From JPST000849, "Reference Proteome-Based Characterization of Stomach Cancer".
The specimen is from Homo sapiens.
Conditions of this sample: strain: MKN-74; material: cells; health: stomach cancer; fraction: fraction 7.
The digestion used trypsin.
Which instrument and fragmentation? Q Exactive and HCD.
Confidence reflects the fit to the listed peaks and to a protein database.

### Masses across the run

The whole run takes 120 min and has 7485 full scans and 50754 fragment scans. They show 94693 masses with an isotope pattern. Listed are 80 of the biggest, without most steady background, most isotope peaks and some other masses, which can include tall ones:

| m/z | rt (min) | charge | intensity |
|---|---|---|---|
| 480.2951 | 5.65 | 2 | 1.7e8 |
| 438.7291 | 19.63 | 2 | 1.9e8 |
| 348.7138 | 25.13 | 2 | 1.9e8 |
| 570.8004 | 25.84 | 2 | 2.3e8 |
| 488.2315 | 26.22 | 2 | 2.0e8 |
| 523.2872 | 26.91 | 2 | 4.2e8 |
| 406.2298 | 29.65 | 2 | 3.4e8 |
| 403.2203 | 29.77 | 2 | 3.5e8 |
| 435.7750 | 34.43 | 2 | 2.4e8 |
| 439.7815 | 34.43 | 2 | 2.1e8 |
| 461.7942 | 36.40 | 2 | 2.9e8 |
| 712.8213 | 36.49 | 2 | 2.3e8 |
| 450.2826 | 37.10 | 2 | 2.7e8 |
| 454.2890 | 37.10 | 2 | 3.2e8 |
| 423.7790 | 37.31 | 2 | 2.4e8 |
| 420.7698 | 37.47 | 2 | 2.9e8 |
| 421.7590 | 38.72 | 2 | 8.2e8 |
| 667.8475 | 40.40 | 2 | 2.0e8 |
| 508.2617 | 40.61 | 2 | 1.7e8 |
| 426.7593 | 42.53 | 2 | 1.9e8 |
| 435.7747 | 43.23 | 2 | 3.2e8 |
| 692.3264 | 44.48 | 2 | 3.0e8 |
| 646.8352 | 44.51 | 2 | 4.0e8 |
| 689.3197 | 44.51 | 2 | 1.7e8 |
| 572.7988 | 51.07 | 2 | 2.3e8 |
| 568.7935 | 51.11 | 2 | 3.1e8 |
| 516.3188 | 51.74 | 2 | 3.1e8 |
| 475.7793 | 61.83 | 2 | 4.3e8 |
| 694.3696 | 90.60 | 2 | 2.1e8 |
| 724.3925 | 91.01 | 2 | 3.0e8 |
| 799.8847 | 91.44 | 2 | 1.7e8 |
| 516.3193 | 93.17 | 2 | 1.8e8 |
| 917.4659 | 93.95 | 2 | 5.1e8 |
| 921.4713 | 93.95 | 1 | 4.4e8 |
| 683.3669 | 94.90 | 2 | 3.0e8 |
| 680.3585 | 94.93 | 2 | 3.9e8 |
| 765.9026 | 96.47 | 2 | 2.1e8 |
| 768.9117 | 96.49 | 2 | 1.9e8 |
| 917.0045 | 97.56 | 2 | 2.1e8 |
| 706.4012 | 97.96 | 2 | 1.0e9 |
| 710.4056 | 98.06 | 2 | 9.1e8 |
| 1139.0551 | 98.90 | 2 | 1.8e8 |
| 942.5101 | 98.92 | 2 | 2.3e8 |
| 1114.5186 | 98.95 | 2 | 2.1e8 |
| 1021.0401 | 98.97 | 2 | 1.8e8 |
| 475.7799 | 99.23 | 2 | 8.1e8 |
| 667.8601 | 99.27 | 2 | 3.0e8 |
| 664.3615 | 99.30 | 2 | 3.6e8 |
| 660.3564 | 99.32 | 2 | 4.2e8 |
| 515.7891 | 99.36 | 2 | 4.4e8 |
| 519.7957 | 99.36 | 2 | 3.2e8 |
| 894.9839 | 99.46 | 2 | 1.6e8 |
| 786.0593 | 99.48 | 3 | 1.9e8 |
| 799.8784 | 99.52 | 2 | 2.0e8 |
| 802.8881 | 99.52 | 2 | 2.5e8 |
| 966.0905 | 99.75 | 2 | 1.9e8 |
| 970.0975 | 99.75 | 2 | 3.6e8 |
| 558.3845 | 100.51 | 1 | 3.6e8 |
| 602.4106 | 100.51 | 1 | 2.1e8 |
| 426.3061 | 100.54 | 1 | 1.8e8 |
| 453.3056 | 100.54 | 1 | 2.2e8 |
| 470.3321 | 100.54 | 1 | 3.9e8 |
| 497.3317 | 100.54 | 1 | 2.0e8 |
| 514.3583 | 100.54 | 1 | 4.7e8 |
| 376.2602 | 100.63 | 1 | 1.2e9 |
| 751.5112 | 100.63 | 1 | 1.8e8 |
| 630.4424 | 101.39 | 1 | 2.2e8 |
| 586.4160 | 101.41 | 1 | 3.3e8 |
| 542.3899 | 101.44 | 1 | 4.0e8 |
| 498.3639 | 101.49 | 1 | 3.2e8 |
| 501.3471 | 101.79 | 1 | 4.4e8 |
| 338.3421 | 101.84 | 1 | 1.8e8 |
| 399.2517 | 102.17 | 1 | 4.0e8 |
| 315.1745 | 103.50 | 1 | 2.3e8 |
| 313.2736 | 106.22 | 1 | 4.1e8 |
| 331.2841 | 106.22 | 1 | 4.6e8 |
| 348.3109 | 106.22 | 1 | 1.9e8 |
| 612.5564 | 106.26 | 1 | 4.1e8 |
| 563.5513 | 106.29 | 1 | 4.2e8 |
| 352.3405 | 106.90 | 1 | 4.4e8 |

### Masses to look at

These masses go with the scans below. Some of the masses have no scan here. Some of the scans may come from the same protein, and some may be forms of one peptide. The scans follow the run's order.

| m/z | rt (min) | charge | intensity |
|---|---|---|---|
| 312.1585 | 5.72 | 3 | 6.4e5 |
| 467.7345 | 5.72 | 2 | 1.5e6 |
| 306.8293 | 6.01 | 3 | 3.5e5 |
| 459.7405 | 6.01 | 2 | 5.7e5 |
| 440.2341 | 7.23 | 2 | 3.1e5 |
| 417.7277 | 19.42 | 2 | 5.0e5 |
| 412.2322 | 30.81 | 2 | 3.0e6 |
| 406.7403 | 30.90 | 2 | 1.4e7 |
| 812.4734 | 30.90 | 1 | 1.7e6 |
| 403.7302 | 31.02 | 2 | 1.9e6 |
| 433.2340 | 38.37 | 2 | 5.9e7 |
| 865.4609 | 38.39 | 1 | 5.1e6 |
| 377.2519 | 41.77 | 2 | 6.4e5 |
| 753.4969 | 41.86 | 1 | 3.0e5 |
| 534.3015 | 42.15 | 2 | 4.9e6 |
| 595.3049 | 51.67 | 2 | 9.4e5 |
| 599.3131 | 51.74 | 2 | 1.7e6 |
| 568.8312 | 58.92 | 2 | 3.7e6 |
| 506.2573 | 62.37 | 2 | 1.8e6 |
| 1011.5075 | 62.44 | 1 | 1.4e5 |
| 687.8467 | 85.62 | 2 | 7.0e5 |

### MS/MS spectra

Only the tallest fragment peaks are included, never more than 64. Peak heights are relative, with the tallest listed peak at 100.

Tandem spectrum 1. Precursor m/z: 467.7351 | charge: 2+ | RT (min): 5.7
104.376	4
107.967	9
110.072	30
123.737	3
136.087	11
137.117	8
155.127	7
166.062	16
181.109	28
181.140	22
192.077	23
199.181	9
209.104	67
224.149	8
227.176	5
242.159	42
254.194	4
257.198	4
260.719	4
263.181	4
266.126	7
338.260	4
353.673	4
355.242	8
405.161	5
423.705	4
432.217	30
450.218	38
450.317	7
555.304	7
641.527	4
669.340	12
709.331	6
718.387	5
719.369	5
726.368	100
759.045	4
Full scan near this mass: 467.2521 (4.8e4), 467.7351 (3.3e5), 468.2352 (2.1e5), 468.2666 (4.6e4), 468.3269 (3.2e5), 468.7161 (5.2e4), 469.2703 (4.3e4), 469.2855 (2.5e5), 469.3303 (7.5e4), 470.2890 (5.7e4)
Suggested sequence: AHGNSGMVR(+6), probability 99%
From: Large ribosomal subunit protein eL33 (RPL35A, P18077)
Matched peaks: y1 (181.140) | y5 (555.304) | y6 (669.340) | y7 (726.368) | y8++ (432.217) | b2 (209.104) | b3 (266.126) | y2-NH3 (263.181) | y8-NH3++ (423.705) | a2 (181.109) | imm H (110.072)

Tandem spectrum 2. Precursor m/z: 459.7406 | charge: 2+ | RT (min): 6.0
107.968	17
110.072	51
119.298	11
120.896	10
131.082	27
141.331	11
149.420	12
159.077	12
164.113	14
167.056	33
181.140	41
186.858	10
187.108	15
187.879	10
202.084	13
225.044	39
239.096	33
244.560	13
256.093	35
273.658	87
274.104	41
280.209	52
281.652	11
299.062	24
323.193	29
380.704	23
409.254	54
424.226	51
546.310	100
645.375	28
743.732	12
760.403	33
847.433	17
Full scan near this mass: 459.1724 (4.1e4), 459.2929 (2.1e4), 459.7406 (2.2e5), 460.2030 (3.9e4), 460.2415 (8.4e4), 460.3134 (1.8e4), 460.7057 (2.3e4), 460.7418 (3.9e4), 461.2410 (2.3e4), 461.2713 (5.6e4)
Suggested sequence: ASDVHEVR(+6), probability 99%
From: Pyruvate kinase PKM (PKM, P14618)
Matched peaks: y1 (181.140) | y2 (280.209) | y3 (409.254) | y4 (546.310) | y4++ (273.658) | y5 (645.375) | y5++ (323.193) | y6 (760.403) | y6++ (380.704) | y7 (847.433) | y7++ (424.226) | b2 (159.077) | b3 (274.104) | y1-NH3 (164.113) | b3-H2O (256.093) | a2 (131.082) | imm H (110.072)

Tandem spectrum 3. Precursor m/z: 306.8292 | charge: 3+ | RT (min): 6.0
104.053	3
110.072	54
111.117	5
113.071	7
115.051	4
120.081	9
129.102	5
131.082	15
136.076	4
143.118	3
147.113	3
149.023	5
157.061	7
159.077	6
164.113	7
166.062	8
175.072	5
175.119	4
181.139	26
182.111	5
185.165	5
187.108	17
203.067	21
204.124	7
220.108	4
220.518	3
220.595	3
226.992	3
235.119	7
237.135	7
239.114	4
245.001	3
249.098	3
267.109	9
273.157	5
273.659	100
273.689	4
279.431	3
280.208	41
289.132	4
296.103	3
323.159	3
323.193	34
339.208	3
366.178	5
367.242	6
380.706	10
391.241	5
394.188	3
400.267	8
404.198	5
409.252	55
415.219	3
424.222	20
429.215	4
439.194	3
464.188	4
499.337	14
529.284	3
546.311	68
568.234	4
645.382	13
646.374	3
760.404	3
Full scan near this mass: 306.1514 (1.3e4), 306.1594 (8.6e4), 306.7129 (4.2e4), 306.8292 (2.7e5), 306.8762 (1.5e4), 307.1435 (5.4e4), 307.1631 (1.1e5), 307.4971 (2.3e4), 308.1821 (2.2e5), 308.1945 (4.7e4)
The same neutral mass as scan 2, at another charge and at about the same time. Recurring here: that scan's y3, y4, y4++, y5, y5++, y6, y6++ and y7++.
Suggested sequence: ASDVHEVR(+6), probability 99%
From: Pyruvate kinase PKM (PKM, P14618)
Matched peaks: y1 (181.139) | y2 (280.208) | y3 (409.252) | y4 (546.311) | y4++ (273.659) | y5 (645.382) | y5++ (323.193) | y6 (760.404) | y6++ (380.706) | y7++ (424.222) | b2 (159.077) | y1-NH3 (164.113) | y3-H2O (391.241) | y4-NH3 (529.284) | y7-H2O++ (415.219) | a2 (131.082) | int. SD-CO (175.072) | int. SD (203.067) | int. VH (237.135) | int. HE-CO (239.114) | int. HE-H2O (249.098) | int. HE (267.109) | int. VHE (366.178) | int. SDVH (439.194) | imm H (110.072)

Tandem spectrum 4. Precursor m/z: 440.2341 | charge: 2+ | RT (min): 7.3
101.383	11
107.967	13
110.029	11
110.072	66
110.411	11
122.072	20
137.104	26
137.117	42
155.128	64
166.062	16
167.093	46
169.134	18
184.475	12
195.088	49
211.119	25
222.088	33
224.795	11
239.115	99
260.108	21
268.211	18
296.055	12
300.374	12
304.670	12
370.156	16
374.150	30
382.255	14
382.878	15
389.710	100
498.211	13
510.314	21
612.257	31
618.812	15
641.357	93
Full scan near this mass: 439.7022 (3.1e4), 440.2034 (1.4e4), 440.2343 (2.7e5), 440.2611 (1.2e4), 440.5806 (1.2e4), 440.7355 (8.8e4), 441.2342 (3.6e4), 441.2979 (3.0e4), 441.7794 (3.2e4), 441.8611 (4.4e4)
Suggested sequence: THMQNIK(+8), probability 99%
From: Septin-9 (SEPTIN9, Q9UHD8)
Matched peaks: y1 (155.128) | y2 (268.211) | y3 (382.255) | y4 (510.314) | y5 (641.357) | y6++ (389.710) | b2 (239.115) | b3 (370.156) | b4 (498.211) | b5 (612.257) | y1-H2O (137.117) | a2 (211.119) | int. MQ (260.108) | int. MQN (374.150) | imm H (110.072)

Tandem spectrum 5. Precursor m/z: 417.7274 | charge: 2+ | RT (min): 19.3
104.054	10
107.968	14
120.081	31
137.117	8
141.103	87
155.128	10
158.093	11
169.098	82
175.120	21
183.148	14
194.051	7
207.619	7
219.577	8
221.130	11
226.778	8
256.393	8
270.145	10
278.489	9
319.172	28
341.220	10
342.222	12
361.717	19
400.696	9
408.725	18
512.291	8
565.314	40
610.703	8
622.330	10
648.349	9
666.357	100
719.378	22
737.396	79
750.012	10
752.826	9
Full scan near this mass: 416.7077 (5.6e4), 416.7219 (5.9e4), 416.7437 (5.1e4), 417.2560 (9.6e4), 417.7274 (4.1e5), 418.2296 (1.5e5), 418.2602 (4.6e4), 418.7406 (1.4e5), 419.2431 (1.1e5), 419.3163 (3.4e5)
Suggested sequence: PATFVGSR, probability 99%
From: Ufm1-specific protease 2 (UFSP2, Q9NUQ7)
Matched peaks: y1 (175.120) | y3 (319.172) | y5 (565.314) | y6 (666.357) | y7 (737.396) | b2 (169.098) | b3 (270.145) | y1-NH3 (158.093) | y6-H2O (648.349) | y7-H2O (719.378) | a2 (141.103) | prec-H2O++ (408.725) | imm F (120.081)

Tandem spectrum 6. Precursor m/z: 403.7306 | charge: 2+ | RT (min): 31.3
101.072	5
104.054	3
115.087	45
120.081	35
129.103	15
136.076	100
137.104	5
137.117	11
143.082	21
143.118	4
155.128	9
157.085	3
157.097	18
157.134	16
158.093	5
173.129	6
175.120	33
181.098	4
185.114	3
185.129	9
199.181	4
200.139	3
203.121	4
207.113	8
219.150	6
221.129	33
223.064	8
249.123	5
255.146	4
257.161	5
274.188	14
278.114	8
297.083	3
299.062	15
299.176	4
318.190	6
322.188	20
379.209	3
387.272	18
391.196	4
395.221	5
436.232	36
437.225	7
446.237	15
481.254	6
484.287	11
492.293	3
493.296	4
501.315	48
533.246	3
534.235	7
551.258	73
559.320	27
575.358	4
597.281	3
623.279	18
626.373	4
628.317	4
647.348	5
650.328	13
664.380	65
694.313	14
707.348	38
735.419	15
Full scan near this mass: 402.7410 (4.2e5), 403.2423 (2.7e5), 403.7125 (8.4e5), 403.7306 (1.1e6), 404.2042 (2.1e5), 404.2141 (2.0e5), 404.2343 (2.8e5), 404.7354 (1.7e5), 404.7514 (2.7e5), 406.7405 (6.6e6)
Suggested sequence: AAYNLVR, probability 99%
From: Coactosin-like protein (COTL1, Q14019)
Matched peaks: y1 (175.120) | y2 (274.188) | y3 (387.272) | y4 (501.315) | y5 (664.380) | y6 (735.419) | b2 (143.082) | y1-NH3 (158.093) | y2-NH3 (257.161) | y4-NH3 (484.287) | y5-NH3 (647.348) | a2 (115.087) | prec-NH3++ (395.221) | int. YN (278.114) | int. YNL (391.196) | imm Y (136.076)

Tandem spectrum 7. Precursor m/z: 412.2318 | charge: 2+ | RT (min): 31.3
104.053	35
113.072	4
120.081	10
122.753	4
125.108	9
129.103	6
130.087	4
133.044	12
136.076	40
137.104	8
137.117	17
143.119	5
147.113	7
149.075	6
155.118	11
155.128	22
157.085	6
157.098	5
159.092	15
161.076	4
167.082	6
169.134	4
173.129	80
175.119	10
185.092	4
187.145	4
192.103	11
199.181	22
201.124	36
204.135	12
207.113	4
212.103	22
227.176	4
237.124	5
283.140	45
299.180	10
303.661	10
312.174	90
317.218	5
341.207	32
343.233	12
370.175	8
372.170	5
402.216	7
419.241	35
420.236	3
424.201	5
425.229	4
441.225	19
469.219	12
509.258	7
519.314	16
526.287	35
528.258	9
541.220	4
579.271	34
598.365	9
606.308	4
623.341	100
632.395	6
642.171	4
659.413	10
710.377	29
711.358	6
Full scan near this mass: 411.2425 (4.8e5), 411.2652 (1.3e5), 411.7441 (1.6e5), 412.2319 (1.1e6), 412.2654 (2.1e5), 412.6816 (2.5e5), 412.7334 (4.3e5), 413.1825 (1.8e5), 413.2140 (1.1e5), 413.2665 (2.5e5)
Suggested sequence: LSPNAWK(+8), probability 98%
From: 2,4-dienoyl-CoA reductase [(3E)-enoyl-CoA-producing], mitochondrial (DECR1, Q16698)
Matched peaks: y1 (155.128) | y2 (341.207) | y4 (526.287) | y5 (623.341) | y5++ (312.174) | y6 (710.377) | b2 (201.124) | y1-H2O (137.117) | y4-NH3 (509.258) | y5-NH3 (606.308) | y5-NH3++ (303.661) | a2 (173.129) | int. SP-CO (157.098) | int. SP-H2O (167.082) | int. SP (185.092) | int. PN (212.103) | int. PNA (283.140) | int. SPNA (370.175) | int. NAW (372.170) | int. PNAW (469.219) | imm W (159.092)

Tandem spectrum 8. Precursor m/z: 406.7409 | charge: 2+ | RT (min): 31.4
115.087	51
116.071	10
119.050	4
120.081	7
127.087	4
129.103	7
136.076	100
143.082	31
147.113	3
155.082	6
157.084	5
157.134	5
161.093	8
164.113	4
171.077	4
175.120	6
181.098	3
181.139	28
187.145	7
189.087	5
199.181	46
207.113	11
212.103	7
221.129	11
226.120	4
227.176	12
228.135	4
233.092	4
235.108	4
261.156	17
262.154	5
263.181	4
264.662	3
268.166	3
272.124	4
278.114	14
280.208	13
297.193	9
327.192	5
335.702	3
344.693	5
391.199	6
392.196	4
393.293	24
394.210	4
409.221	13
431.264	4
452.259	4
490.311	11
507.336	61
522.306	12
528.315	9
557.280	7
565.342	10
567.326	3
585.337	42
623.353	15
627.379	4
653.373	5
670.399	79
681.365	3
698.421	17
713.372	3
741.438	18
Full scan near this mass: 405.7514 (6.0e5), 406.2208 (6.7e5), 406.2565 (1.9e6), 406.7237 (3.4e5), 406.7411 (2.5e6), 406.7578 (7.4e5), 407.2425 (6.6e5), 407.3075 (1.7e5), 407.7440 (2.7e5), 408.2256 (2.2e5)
Against scan 6, this peptide measures about 6.02 Da heavier. Shared peaks include scan 6's b2. Moved by the same mass: scan 6's y1 to 181.139, y2 to 280.208, y3 to 393.293, y4 to 507.336, y5 to 670.399.
Suggested sequence: AAYNLVR(+6), probability 99%
From: Coactosin-like protein (COTL1, Q14019)
Matched peaks: y1 (181.139) | y2 (280.208) | y3 (393.293) | y4 (507.336) | y5 (670.399) | y5++ (335.702) | y6 (741.438) | b2 (143.082) | y1-NH3 (164.113) | y2-NH3 (263.181) | y4-NH3 (490.311) | y5-NH3 (653.373) | y5-NH3++ (327.192) | a2 (115.087) | int. AY-CO (207.113) | int. NL (228.135) | int. AY (235.108) | int. YN (278.114) | int. YNL (391.199) | imm Y (136.076)

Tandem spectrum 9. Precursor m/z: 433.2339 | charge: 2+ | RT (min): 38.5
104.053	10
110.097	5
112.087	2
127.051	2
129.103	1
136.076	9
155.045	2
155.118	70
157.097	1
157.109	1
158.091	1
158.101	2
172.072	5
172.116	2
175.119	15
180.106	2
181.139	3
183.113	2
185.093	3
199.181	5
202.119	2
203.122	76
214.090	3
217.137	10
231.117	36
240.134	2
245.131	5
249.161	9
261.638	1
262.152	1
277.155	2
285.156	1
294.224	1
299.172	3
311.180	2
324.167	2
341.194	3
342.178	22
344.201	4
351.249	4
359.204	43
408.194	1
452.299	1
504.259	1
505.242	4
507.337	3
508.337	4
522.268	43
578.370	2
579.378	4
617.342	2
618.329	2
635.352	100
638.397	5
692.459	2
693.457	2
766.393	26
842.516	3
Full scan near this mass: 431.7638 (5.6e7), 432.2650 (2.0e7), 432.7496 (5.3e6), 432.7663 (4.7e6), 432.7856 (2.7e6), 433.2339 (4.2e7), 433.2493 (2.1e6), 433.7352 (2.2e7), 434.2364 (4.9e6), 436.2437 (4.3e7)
Suggested sequence: VMLYPSR, probability 99%
From: Large ribosomal subunit protein eL33 (RPL35A, P18077)
Matched peaks: y1 (175.119) | y2 (262.152) | y3 (359.204) | y4 (522.268) | y4++ (261.638) | y5 (635.352) | y6 (766.393) | b2 (231.117) | b3 (344.201) | y1-H2O (157.109) | y1-NH3 (158.091) | y3-H2O (341.194) | y3-NH3 (342.178) | y4-H2O (504.259) | y4-NH3 (505.242) | y5-H2O (617.342) | y5-NH3 (618.329) | a2 (203.122) | int. PS-CO (157.097) | int. PS (185.093) | int. ML-CO (217.137) | int. ML (245.131) | int. LY-CO (249.161) | int. LY (277.155) | int. MLY (408.194) | imm M (104.053) | imm R-NH3 (112.087) | imm Y (136.076)

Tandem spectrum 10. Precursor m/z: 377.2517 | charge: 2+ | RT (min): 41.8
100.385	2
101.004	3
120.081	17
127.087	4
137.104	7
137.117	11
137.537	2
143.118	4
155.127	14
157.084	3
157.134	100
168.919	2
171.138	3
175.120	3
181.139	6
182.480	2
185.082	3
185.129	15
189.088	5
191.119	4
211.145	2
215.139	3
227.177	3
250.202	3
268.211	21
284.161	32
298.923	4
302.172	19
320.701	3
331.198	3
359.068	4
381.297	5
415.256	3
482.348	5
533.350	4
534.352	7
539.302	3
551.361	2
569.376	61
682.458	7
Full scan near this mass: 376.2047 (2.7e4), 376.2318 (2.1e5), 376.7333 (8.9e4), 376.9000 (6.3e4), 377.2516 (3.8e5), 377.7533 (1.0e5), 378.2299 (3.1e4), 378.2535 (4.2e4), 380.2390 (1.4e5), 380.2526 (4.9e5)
Suggested sequence: AISTLLK(+8), probability 99%
From: Cleavage stimulation factor subunit 3 (CSTF3, Q12996)
Matched peaks: y1 (155.127) | y2 (268.211) | y3 (381.297) | y4 (482.348) | y5 (569.376) | y6 (682.458) | b2 (185.129) | y1-H2O (137.117) | y2-H2O (250.202) | y5-H2O (551.361) | a2 (157.134) | int. ST (189.088) | int. TL (215.139) | int. LL (227.177) | int. IST-H2O (284.161) | int. IST (302.172) | int. ISTL (415.256)

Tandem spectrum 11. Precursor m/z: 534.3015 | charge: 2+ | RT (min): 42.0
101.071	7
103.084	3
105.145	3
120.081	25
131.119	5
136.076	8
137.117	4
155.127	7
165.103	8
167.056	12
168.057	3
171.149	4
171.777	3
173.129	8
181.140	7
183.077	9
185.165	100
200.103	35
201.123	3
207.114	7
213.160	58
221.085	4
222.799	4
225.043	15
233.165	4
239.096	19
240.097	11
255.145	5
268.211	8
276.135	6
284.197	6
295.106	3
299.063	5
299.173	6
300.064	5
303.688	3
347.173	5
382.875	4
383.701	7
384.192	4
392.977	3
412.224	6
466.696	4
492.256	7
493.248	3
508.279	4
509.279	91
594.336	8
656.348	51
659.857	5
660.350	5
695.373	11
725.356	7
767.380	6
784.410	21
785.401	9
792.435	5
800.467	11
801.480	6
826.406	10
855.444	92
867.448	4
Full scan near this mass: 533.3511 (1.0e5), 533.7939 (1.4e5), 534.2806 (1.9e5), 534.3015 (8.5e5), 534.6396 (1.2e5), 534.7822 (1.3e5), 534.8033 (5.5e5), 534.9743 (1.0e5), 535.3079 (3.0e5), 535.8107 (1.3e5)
Suggested sequence: LVAQFPSSGR(+6), probability 99%
From: Cleavage stimulation factor subunit 3 (CSTF3, Q12996)
Matched peaks: y1 (181.140) | y4 (412.224) | y5 (509.279) | y5++ (255.145) | y6 (656.348) | y7 (784.410) | y8 (855.444) | b2 (213.160) | b3 (284.197) | y5-NH3 (492.256) | y7-NH3 (767.380) | y7-H2O++ (383.701) | y7-NH3++ (384.192) | a2 (185.165) | int. AQ (200.103) | int. QF (276.135) | int. VAQ (299.173) | int. AQF (347.173) | imm Q (101.071) | imm F (120.081)

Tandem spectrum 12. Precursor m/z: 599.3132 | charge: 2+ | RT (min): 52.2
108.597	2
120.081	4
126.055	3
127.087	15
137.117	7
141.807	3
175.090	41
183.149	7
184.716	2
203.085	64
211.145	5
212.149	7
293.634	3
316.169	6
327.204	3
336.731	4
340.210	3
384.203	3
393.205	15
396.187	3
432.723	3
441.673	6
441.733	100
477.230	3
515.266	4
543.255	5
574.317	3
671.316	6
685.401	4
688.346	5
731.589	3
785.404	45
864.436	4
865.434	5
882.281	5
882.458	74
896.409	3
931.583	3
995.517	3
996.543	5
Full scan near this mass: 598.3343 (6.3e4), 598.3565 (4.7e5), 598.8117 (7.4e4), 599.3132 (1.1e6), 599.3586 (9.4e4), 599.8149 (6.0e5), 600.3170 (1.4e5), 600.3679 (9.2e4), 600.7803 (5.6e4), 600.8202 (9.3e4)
Suggested sequence: AMLPPNSFQGK(+8), probability 99%
From: 2,4-dienoyl-CoA reductase [(3E)-enoyl-CoA-producing], mitochondrial (DECR1, Q16698)
Matched peaks: y2 (212.149) | y3 (340.210) | y6 (688.346) | y7 (785.404) | y7++ (393.205) | y8 (882.458) | y8++ (441.733) | b2 (203.085) | b3 (316.169) | y1-H2O (137.117) | y7-H2O++ (384.203) | y8-NH3 (865.434) | y8-H2O++ (432.723) | a2 (175.090) | int. LP-CO (183.149) | int. LP (211.145) | int. PPNS (396.187) | int. PPNSF (543.255) | int. PPNSFQ (671.316) | imm F (120.081)

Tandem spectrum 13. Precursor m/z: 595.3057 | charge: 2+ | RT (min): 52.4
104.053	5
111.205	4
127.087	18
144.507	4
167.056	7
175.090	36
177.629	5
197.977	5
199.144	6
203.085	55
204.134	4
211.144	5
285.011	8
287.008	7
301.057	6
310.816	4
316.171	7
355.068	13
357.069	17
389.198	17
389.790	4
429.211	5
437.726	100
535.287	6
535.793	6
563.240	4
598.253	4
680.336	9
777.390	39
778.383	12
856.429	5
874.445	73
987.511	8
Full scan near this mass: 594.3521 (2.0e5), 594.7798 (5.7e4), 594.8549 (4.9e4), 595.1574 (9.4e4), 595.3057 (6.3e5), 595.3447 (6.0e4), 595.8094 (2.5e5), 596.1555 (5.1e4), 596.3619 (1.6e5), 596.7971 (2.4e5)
Compared with scan 12, the neutral mass is about 8.02 Da lighter. Recurring here: that scan's b2 and b3. Shifted by that mass, divided by the ion's charge: scan 12's y2 to 204.134, y6 to 680.336, y7 to 777.390, y7++ to 389.198, y8 to 874.445.
Suggested sequence: AMLPPNSFQGK, probability 99%
From: 2,4-dienoyl-CoA reductase [(3E)-enoyl-CoA-producing], mitochondrial (DECR1, Q16698)
Matched peaks: y2 (204.134) | y6 (680.336) | y7 (777.390) | y7++ (389.198) | y8 (874.445) | y8++ (437.726) | b2 (203.085) | b3 (316.171) | y8-H2O (856.429) | y8-NH3++ (429.211) | a2 (175.090) | int. LP (211.144) | imm M (104.053)

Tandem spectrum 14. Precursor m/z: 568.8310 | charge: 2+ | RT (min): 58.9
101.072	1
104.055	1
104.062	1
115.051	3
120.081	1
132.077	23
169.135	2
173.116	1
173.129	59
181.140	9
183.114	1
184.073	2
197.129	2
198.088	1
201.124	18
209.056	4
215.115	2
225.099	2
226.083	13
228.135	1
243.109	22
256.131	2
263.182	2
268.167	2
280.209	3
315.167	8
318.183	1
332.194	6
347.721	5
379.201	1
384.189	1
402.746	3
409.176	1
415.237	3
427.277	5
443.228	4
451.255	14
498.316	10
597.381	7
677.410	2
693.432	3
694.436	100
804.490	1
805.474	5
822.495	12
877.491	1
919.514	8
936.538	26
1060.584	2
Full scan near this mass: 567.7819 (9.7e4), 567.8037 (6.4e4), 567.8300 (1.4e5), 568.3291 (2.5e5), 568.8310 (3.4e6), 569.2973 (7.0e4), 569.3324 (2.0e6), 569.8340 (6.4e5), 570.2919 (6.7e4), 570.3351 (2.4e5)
Suggested sequence: SINQPVAFVR(+6), probability 99%
From: SRA stem-loop-interacting RNA-binding protein, mitochondrial (SLIRP, Q9GZT3)
Matched peaks: y1 (181.140) | y2 (280.209) | y3 (427.277) | y4 (498.316) | y5 (597.381) | y6 (694.436) | y6++ (347.721) | y7 (822.495) | y8 (936.538) | b2 (201.124) | b3 (315.167) | b4 (443.228) | y2-NH3 (263.182) | y6-NH3 (677.410) | y7-NH3 (805.474) | y8-NH3 (919.514) | b2-H2O (183.114) | a2 (173.129) | int. PV-CO (169.135) | int. PV (197.129) | int. NQ-CO (215.115) | int. IN (228.135) | int. NQ (243.109) | int. PVA (268.167) | int. VAF (318.183) | int. PVAF (415.237) | imm Q (101.072) | imm F (120.081)

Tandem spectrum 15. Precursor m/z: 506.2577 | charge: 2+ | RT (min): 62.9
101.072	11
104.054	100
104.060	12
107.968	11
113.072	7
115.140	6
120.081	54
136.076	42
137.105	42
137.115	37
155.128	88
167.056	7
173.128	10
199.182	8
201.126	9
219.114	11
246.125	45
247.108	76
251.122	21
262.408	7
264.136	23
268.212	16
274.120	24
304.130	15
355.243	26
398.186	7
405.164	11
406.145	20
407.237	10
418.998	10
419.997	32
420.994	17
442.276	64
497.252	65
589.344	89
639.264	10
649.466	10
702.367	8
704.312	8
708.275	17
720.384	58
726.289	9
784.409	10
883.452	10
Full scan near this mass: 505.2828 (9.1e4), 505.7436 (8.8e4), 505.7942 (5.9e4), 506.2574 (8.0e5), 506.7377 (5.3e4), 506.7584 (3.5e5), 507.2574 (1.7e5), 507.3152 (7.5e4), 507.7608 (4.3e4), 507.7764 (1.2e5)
Suggested sequence: QYMFSSLK(+8), probability 99%
From: X-ray repair cross-complementing protein 5 (XRCC5, P13010)
Matched peaks: y1 (155.128) | y2 (268.212) | y3 (355.243) | y4 (442.276) | y5 (589.344) | y6 (720.384) | y7 (883.452) | y1-H2O (137.115) | b2-H2O (274.120) | b3-H2O (405.164) | b3-NH3 (406.145) | b5-H2O (639.264) | b6-H2O (726.289) | a1 (101.072) | a2 (264.136) | prec-H2O++ (497.252) | int. SL-CO (173.128) | int. SL (201.126) | imm M (104.054) | imm F (120.081) | imm Y (136.076)

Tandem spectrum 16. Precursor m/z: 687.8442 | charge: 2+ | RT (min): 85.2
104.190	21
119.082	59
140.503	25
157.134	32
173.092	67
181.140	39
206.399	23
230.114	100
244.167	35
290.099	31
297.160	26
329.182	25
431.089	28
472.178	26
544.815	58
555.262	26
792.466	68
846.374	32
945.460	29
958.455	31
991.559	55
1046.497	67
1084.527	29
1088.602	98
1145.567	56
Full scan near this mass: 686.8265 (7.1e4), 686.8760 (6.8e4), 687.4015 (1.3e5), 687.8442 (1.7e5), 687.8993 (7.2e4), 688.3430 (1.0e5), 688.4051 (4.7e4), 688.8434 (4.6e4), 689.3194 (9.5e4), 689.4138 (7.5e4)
Suggested sequence: TQVTVQYMQDR(+6), probability 99%
From: S-adenosylmethionine synthase isoform type-2 (MAT2A, P31153)
Matched peaks: y1 (181.140) | y4 (555.262) | y6 (846.374) | y7 (945.460) | y8 (1046.497) | y9 (1145.567) | b2 (230.114) | b3 (329.182)

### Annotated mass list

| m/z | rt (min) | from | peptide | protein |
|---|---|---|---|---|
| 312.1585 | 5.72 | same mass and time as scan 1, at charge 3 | AHGNSGMVR(+6) | RPL35A |
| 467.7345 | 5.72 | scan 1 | AHGNSGMVR(+6) | RPL35A |
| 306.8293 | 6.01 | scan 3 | ASDVHEVR(+6) | PKM |
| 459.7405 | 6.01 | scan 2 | ASDVHEVR(+6) | PKM |
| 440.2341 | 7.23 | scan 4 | THMQNIK(+8) | SEPTIN9 |
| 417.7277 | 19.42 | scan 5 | PATFVGSR | UFSP2 |
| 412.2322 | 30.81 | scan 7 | LSPNAWK(+8) | DECR1 |
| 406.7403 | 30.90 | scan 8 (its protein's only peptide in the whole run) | AAYNLVR(+6) | COTL1 (rests on one peptide) |
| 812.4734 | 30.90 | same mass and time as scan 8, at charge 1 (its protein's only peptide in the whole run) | AAYNLVR(+6) | COTL1 (rests on one peptide) |
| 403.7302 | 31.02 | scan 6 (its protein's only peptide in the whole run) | AAYNLVR | COTL1 (rests on one peptide) |
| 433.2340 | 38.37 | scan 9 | VMLYPSR | RPL35A |
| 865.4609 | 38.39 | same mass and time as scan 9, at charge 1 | VMLYPSR | RPL35A |
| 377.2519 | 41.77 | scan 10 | AISTLLK(+8) | CSTF3 |
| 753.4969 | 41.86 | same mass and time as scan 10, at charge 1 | AISTLLK(+8) | CSTF3 |
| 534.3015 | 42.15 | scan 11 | LVAQFPSSGR(+6) | CSTF3 |
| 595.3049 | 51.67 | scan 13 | AMLPPNSFQGK | DECR1 |
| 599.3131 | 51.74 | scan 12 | AMLPPNSFQGK(+8) | DECR1 |
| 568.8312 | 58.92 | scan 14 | SINQPVAFVR(+6) | SLIRP |
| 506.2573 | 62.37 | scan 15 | QYMFSSLK(+8) | XRCC5 |
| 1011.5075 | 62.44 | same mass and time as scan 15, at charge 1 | QYMFSSLK(+8) | XRCC5 |
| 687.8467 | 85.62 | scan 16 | TQVTVQYMQDR(+6) | MAT2A |

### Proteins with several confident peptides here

- Scans 1 and 9: 2 peptides of Large ribosomal subunit protein eL33 (RPL35A, P18077). These scans cover residues 77-85 and 103-109 of its 110 residues.
- Scans 7, 12 and 13: 2 peptides of 2,4-dienoyl-CoA reductase [(3E)-enoyl-CoA-producing], mitochondrial (DECR1, Q16698). These scans cover residues 50-60 and 156-162 of its 335 residues.
- Scans 10 and 11: 2 peptides of Cleavage stimulation factor subunit 3 (CSTF3, Q12996). These scans cover residues 57-66 and 331-337 of its 717 residues.